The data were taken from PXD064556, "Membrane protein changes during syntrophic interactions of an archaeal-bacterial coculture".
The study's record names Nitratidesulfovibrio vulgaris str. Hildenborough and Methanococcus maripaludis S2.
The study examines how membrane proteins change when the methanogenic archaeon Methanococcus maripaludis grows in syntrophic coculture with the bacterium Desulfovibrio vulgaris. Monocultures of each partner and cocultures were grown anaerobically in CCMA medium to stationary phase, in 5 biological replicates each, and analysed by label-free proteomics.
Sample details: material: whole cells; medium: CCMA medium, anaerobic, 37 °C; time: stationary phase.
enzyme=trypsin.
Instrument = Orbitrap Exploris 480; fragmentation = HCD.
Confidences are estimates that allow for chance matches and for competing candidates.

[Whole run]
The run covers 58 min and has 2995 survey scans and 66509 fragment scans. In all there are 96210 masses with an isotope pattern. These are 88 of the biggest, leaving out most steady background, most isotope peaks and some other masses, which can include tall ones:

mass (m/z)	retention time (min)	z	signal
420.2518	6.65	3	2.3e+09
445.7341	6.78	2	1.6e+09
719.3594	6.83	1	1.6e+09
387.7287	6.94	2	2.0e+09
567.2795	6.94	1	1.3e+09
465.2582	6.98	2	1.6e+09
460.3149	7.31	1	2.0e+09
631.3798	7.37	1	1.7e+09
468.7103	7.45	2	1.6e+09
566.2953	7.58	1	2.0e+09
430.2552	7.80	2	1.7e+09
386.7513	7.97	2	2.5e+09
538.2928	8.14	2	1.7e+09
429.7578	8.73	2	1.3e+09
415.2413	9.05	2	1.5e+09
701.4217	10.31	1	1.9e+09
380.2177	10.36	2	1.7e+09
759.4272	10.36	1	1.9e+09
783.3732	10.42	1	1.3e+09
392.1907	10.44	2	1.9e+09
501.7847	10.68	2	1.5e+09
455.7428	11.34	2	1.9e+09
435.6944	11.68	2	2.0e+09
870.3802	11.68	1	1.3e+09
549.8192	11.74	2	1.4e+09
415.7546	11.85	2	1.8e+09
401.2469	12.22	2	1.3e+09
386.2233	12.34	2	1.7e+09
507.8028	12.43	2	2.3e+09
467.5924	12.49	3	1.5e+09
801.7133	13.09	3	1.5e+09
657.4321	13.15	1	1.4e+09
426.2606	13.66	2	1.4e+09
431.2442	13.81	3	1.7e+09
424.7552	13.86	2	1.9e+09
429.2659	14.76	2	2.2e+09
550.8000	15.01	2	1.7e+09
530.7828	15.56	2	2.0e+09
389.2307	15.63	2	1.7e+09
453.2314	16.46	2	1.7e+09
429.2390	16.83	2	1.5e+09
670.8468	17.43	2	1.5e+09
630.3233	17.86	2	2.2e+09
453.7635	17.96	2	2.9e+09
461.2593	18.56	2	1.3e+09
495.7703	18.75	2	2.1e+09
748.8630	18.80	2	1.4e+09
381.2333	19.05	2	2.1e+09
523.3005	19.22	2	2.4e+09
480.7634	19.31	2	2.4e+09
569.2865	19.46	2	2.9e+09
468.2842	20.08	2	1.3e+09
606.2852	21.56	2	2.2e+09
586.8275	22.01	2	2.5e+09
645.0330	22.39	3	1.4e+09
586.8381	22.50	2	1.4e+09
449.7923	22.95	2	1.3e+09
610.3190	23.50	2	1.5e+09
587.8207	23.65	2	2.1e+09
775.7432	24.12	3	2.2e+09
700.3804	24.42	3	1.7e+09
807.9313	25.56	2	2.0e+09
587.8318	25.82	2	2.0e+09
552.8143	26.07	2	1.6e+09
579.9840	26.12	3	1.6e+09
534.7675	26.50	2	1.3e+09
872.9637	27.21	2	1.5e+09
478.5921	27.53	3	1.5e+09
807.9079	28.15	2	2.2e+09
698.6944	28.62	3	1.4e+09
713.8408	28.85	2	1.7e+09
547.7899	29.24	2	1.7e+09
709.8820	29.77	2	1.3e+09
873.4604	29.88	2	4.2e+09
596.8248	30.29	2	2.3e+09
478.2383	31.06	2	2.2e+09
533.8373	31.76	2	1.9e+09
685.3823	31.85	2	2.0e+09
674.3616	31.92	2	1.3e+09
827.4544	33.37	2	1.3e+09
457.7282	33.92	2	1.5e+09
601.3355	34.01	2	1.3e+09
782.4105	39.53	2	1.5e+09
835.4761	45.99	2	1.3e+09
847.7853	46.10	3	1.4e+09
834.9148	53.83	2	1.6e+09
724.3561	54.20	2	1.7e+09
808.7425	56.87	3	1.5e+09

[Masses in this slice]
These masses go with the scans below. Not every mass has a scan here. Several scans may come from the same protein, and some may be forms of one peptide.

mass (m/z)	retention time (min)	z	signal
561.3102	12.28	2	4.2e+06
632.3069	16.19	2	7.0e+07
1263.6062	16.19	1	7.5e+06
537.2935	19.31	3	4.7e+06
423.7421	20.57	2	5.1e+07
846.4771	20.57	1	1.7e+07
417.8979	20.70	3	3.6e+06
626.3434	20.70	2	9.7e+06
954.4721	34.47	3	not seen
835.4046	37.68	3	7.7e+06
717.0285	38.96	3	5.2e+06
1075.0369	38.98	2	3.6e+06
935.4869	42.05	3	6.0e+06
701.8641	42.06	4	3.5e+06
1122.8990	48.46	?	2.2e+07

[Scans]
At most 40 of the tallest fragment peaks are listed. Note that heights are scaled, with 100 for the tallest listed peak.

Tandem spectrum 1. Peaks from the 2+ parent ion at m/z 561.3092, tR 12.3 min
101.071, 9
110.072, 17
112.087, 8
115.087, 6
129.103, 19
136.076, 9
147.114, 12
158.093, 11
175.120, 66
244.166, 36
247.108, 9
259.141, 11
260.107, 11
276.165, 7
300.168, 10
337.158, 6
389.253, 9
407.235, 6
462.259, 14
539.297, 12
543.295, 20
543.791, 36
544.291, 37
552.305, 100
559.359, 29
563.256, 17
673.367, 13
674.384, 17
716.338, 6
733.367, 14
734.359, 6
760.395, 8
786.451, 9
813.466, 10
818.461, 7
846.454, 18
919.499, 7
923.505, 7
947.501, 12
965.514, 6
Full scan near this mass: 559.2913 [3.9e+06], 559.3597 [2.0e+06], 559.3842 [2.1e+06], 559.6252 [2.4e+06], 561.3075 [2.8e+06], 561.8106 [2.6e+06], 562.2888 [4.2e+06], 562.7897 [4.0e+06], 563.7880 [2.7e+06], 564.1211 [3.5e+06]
Fragment ions: 175.12 is y1 +R, 276.17 is y2 +T, 389.25 is y3 +I, 559.36 is y5 +GI, 674.38 is y6 +D, 563.26 is b4, 733.37 is b6 +GI, 846.45 is b7 +I, 947.50 is b8 +T, 158.09 is y1-NH3, 259.14 is y2-NH3, 813.47 is y7-NH3, 407.24 is y7-NH3++, 716.34 is b6-NH3, 101.07 is a1, 818.46 is a7, 919.50 is a8, 552.31 is parent-H2O++, 112.09 is imm R-NH3, 136.08 is imm Y
Leading candidate: QYRDGIITR
Confidence in the match: 0.99

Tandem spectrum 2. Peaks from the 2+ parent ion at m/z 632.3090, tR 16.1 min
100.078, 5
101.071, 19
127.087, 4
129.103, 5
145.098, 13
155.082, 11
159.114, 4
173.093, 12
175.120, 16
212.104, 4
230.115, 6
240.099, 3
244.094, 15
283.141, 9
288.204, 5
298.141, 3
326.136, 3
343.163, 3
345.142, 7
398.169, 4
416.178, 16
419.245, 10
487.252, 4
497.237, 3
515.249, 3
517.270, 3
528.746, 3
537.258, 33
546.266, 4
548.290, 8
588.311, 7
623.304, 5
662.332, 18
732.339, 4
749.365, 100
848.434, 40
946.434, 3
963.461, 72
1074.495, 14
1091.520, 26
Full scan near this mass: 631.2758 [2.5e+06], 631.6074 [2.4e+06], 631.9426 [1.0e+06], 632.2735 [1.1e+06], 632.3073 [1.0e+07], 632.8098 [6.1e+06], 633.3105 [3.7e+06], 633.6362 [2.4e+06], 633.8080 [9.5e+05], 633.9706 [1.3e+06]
Fragment ions: 175.12 is y1 +R, 288.20 is y2 +I, 419.25 is y3 +M, 548.29 is y4 +E, 662.33 is y5 +N, 749.37 is y6 +S, 848.43 is y7 +V, 963.46 is y8 +D, 1091.52 is y9 +Q, 546.27 is y9++, 173.09 is b2 +AT, 416.18 is b4 +QD, 515.25 is b5 +V, 732.34 is y6-NH3, 946.43 is y8-NH3, 1074.50 is y9-NH3, 537.26 is y9-H2O++, 155.08 is b2-H2O, 283.14 is b3-H2O, 398.17 is b4-H2O, 497.24 is b5-H2O, 145.10 is a2, 487.25 is a5, 623.30 is parent-H2O++, 212.10 is int. TQ-H2O, 230.12 is int. TQ, 244.09 is int. QD, 343.16 is int. QDV, 345.14 is int. TQD, 101.07 is imm Q
Leading candidate: ATQDVSNEMIR
Confidence in the match: 0.99

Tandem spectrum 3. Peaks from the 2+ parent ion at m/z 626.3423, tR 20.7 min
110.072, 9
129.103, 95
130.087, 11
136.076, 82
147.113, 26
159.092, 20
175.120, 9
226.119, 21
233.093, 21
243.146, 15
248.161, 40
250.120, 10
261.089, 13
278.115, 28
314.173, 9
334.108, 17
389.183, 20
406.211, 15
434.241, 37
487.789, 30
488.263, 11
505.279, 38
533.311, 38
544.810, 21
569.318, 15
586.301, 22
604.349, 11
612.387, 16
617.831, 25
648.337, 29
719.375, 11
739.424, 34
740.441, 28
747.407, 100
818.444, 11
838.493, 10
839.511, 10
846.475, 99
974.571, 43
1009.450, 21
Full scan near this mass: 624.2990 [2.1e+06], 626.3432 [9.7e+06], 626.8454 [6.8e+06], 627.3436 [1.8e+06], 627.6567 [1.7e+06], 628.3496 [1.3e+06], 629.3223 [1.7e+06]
Fragment ions: 147.11 is y1 +K, 248.16 is y2 +T, 434.24 is y3 +W, 533.31 is y4 +V, 648.34 is y5 +D, 747.41 is y6 +V, 846.48 is y7 +V, 974.57 is y8 +K, 487.79 is y8++, 544.81 is y9++ +N, 278.12 is b2 +YN, 406.21 is b3 +K, 505.28 is b4 +V, 604.35 is b5 +V, 719.38 is b6 +D, 818.44 is b7 +V, 129.10 is y1-H2O, 130.09 is y1-NH3, 261.09 is b2-NH3, 389.18 is b3-NH3, 250.12 is a2, 617.83 is parent-NH3++, 243.15 is int. NK, 314.17 is int. VVD, 136.08 is imm Y, 159.09 is imm W
Leading candidate: YNKVVDVWTK
Confidence in the match: 0.99

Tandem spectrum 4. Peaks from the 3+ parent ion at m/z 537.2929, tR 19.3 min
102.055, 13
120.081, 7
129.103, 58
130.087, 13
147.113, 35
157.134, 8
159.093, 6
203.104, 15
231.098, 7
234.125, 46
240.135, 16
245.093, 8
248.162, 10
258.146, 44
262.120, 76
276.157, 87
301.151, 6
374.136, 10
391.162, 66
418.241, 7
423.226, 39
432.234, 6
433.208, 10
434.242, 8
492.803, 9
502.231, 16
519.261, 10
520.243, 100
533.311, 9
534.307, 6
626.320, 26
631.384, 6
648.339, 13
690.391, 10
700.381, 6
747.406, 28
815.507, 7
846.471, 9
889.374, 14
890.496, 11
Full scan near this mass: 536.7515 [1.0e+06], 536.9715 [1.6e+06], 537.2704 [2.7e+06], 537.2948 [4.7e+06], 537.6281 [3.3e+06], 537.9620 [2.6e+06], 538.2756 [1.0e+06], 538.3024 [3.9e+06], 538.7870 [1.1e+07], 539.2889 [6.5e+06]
Compared with scan 3, this peptide measures about 358.19 Da heavier. Recurring here: that scan's y1, y2, y3, y4, y5, y6 and y7.
Fragment ions: 147.11 is y1 +K, 248.16 is y2 +T, 434.24 is y3 +W, 533.31 is y4 +V, 648.34 is y5 +D, 747.41 is y6 +V, 846.47 is y7 +V, 690.39 is y11++, 231.10 is b2 +TE, 432.23 is b7++, 129.10 is y1-H2O, 130.09 is y1-NH3, 203.10 is a2, 502.23 is int. DVWT, 534.31 is int. KYNK, 102.06 is imm E, 159.09 is imm W
Leading candidate: TEKYNKVVDVWTK
Confidence in the match: 0.99

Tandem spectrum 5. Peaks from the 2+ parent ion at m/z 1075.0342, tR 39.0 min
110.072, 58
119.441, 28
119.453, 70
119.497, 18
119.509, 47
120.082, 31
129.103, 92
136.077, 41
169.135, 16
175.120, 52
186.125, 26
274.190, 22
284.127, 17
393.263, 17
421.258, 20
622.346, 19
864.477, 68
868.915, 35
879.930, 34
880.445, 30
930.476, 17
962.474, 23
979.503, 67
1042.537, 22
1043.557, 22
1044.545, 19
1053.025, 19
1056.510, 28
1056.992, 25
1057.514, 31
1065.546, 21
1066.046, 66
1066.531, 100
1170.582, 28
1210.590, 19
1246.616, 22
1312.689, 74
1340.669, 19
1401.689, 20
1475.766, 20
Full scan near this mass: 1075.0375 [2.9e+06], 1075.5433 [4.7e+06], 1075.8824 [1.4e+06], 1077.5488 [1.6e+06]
Fragment ions: 175.12 is y1 +R, 622.35 is y4 +RQY, 864.48 is y6 +IE, 979.50 is y7 +D, 868.92 is y14++, 1170.58 is b11, 962.47 is y7-NH3, 1066.53 is parent-NH3++, 136.08 is imm Y
Leading candidate: GLIETAQNEVDDIERQYR
Confidence in the match: 0.90

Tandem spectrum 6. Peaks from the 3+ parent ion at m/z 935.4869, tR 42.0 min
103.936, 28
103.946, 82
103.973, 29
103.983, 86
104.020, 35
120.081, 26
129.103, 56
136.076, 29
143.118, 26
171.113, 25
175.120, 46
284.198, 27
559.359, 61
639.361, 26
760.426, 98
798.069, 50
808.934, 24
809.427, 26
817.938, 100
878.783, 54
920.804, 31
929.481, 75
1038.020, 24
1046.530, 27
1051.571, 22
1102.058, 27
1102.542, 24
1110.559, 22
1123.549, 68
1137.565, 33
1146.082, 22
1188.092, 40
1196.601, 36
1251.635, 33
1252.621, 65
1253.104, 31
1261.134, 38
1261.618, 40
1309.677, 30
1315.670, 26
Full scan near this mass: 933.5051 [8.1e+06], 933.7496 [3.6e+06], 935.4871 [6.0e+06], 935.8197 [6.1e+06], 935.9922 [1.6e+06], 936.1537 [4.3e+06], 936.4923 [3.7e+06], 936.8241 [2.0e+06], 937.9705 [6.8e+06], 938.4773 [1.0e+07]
Fragment ions: 175.12 is y1 +R, 559.36 is y5, 639.36 is y10++, 760.43 is y12++ +IE, 817.94 is y13++ +D, 1046.53 is y17++, 1110.56 is y18++ +Q, 1146.08 is y19++ +A, 1196.60 is y20++ +T, 1261.13 is y21++ +E, 878.78 is y22+++ +I, 171.11 is b2 +GL, 284.20 is b3 +I, 1123.55 is b19++, 1315.67 is b23++, 808.93 is y13-H2O++, 1038.02 is y17-NH3++, 1137.57 is y19-NH3++, 1188.09 is y20-NH3++, 1252.62 is y21-NH3++, 809.43 is b8-H2O, 143.12 is a2, 929.48 is parent-H2O+++, 136.08 is imm Y
Leading candidate: GLIETAQNEVDDIERQYRDGIITR
Confidence in the match: 0.90

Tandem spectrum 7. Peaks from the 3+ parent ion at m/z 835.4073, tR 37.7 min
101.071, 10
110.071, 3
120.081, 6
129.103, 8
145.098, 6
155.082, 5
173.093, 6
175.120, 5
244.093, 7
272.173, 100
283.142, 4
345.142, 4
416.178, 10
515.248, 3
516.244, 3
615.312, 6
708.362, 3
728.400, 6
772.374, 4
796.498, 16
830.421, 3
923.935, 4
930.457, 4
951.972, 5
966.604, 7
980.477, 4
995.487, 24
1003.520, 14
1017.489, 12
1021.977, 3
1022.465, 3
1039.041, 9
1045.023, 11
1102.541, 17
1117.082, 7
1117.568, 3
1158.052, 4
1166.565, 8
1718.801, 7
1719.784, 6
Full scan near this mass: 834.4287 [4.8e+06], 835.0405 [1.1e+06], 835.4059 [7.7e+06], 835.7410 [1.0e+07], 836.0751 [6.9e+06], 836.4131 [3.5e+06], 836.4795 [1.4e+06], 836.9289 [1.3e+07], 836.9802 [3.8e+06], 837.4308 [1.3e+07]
Against scan 2, this peptide measures about 1240.60 Da heavier. The peaks in common include scan 2's b2, b4, b5 and y1. Moved by the same mass, divided by the ion's charge: scan 2's y9++ to 1166.57 (y20++ here).
Fragment ions: 175.12 is y1 +R, 272.17 is y2 +P, 516.24 is y4 +ED, 615.31 is y5 +V, 728.40 is y6 +I, 930.46 is y8 +SD, 1017.49 is y9 +S, 708.36 is y12++ +REI, 830.42 is y14++ +MI, 951.97 is y16++ +NE, 995.49 is y17++ +S, 1045.02 is y18++ +V, 1102.54 is y19++ +D, 1166.57 is y20++ +Q, 173.09 is b2 +AT, 416.18 is b4 +QD, 515.25 is b5 +V, 1158.05 is y20-NH3++, 155.08 is b2-H2O, 283.14 is b3-H2O, 145.10 is a2, 244.09 is int. QD, 345.14 is int. TQD, 101.07 is imm Q
Leading candidate: ATQDVSNEMIREISSDIVEDPR
Confidence in the match: 0.99

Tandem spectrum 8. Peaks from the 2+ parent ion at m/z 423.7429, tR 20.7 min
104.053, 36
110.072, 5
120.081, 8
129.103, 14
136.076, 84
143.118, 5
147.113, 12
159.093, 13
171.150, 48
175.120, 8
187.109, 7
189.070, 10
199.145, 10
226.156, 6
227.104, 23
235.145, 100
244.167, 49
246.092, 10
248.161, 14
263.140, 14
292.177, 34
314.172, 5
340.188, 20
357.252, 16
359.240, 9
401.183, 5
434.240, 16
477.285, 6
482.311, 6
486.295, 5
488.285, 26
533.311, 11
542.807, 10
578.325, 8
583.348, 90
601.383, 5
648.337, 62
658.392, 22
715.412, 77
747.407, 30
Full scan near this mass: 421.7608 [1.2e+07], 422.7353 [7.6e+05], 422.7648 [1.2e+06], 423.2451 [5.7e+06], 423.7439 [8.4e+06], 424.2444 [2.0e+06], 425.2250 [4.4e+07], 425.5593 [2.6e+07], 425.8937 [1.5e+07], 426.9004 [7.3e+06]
Against scan 3, the neutral mass is about 405.20 Da lighter. Recurring here: that scan's y1, y2, y3, y4, y5 and y6. Shifted by that mass: scan 3's b5 to 199.15 (b2 here), b6 to 314.17 (b3 here).
Fragment ions: 147.11 is y1 +K, 248.16 is y2 +T, 434.24 is y3 +W, 533.31 is y4 +V, 648.34 is y5 +D, 747.41 is y6 +V, 199.15 is b2 +VV, 314.17 is b3 +D, 129.10 is y1-H2O, 171.15 is a2, 401.18 is int. DVW, 159.09 is imm W
Leading candidate: VVDVWTK
Confidence in the match: 0.99

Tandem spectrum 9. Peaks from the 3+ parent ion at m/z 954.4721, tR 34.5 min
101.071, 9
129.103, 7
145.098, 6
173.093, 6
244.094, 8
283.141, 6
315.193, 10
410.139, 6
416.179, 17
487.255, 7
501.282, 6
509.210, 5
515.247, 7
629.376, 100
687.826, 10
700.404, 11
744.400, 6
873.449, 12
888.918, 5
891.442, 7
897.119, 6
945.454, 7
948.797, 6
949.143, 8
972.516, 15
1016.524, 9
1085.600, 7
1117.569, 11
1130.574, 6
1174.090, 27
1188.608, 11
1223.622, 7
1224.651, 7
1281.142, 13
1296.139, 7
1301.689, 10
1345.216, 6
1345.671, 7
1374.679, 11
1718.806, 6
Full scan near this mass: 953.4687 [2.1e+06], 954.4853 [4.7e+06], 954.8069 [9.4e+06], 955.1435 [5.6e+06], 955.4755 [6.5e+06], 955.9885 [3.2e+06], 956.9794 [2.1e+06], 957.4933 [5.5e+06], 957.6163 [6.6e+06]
Compared with scan 7, this peptide measures about 357.19 Da heavier. Shared peaks include that scan's b2, b4 and b5. Shifted by that mass: scan 7's y2 to 629.38 (y6 here), y4 to 873.45 (y8 here), y5 to 972.52 (y9 here), y6 to 1085.60 (y10 here), y9 to 1374.68 (y13 here).
Fragment ions: 629.38 is y6, 315.19 is y6++, 744.40 is y7 +D, 873.45 is y8 +E, 972.52 is y9 +V, 1085.60 is y10 +I, 1374.68 is y13 +SSD, 1130.57 is y20++, 1174.09 is y21++ +S, 1223.62 is y22++ +V, 1281.14 is y23++ +D, 897.12 is y24+++ +Q, 173.09 is b2 +AT, 416.18 is b4 +QD, 515.25 is b5 +V, 687.83 is b12++, 888.92 is b16++, 945.45 is b17++ +I, 129.10 is y1-H2O, 283.14 is b3-H2O, 145.10 is a2, 487.26 is a5, 948.80 is parent-NH3+++, 244.09 is int. QD, 101.07 is imm Q
Leading candidate: ATQDVSNEMIREISSDIVEDPRTGAK
Confidence in the match: 0.90
Likely interfering peptide: YDMVVLATGMQPSLAGQK, charge 2, m/z 954.98; its peaks: 410.14 is b3, 509.21 is b4, 700.40 is y7, 1016.52 is y10, 1117.57 is y11, 1188.61 is y12, 1301.69 is y13

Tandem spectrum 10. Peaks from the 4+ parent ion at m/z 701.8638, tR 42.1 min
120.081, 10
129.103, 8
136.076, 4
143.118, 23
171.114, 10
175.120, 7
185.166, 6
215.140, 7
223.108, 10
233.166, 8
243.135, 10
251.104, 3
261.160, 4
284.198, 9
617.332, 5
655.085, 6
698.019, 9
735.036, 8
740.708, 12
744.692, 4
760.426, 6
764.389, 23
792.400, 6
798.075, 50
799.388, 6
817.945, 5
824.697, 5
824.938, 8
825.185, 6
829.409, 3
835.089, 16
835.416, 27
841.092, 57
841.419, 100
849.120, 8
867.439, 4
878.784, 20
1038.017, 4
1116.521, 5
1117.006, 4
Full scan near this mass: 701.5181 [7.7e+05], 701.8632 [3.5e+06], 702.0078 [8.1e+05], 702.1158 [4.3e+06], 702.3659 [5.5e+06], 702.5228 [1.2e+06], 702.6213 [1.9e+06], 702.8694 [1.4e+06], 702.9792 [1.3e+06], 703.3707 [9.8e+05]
The same neutral mass as scan 6, at another charge and at about the same time. Recurring here: scan 6's b2, b3, y1, y12++, y13++ and y22+++.
Fragment ions: 175.12 is y1 +R, 760.43 is y12++, 817.95 is y13++ +D, 698.02 is y17+++, 740.71 is y18+++ +Q, 764.39 is y19+++ +A, 798.08 is y20+++ +T, 841.09 is y21+++ +E, 878.78 is y22+++ +I, 171.11 is b2 +GL, 284.20 is b3 +I, 1038.02 is y17-NH3++, 143.12 is a2, 215.14 is int. IT, 243.14 is int. IE, 136.08 is imm Y
Leading candidate: GLIETAQNEVDDIERQYRDGIITR
Confidence in the match: 0.90

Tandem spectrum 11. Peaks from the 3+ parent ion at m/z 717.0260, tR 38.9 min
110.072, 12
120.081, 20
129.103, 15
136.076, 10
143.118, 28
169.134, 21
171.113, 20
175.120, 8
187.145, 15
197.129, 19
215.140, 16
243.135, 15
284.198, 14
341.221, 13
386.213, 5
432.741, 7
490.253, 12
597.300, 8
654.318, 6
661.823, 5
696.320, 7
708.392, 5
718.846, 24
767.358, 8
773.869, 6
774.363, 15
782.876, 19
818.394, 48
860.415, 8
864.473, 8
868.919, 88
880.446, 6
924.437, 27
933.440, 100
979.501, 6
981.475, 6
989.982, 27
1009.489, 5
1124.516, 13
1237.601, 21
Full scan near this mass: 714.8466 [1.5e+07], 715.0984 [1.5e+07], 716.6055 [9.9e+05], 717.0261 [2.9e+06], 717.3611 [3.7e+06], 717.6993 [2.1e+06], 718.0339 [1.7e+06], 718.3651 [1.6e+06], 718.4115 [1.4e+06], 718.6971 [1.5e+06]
The same neutral mass as scan 5, in a different charge state and at about the same time. The peaks in common include scan 5's y1, y6, y7 and y14++.
Fragment ions: 175.12 is y1 +R, 864.47 is y6, 432.74 is y6++, 979.50 is y7 +D, 490.25 is y7++, 597.30 is y9++ +VD, 661.82 is y10++ +E, 718.85 is y11++ +N, 782.88 is y12++ +Q, 818.39 is y13++ +A, 868.92 is y14++ +T, 933.44 is y15++ +E, 989.98 is y16++ +I, 171.11 is b2 +GL, 284.20 is b3 +I, 773.87 is y12-H2O++, 774.36 is y12-NH3++, 924.44 is y15-H2O++, 981.48 is y16-NH3++, 143.12 is a2, 215.14 is int. IE-CO, 243.14 is int. IE, 136.08 is imm Y
Leading candidate: GLIETAQNEVDDIERQYR
Confidence in the match: 0.99

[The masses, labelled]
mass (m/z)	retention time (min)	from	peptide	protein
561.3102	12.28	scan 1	QYRDGIITR	rpoC
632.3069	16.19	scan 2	ATQDVSNEMIR	rpoC
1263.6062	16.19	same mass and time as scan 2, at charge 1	ATQDVSNEMIR	rpoC
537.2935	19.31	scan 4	TEKYNKVVDVWTK	rpoC
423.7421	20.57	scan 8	VVDVWTK	rpoC
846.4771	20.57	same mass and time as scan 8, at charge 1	VVDVWTK	rpoC
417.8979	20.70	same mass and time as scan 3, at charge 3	YNKVVDVWTK	rpoC
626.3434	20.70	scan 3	YNKVVDVWTK	rpoC
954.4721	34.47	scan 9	ATQDVSNEMIREISSDIVEDPRTGAK	rpoC
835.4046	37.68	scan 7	ATQDVSNEMIREISSDIVEDPR	rpoC
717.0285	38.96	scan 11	GLIETAQNEVDDIERQYR	rpoC
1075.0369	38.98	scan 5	GLIETAQNEVDDIERQYR	rpoC
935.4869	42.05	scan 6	GLIETAQNEVDDIERQYRDGIITR	rpoC
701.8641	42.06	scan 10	GLIETAQNEVDDIERQYRDGIITR	rpoC
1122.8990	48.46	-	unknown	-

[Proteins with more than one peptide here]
- Scans 1, 2, 3, 4, 5, 6, 7, 8, 9, 10 and 11: 9 peptides of DNA-directed RNA polymerase subunit beta' (rpoC, Q727C6, Nitratidesulfovibrio vulgaris). These scans cover residues 646-708 of its 1385 residues.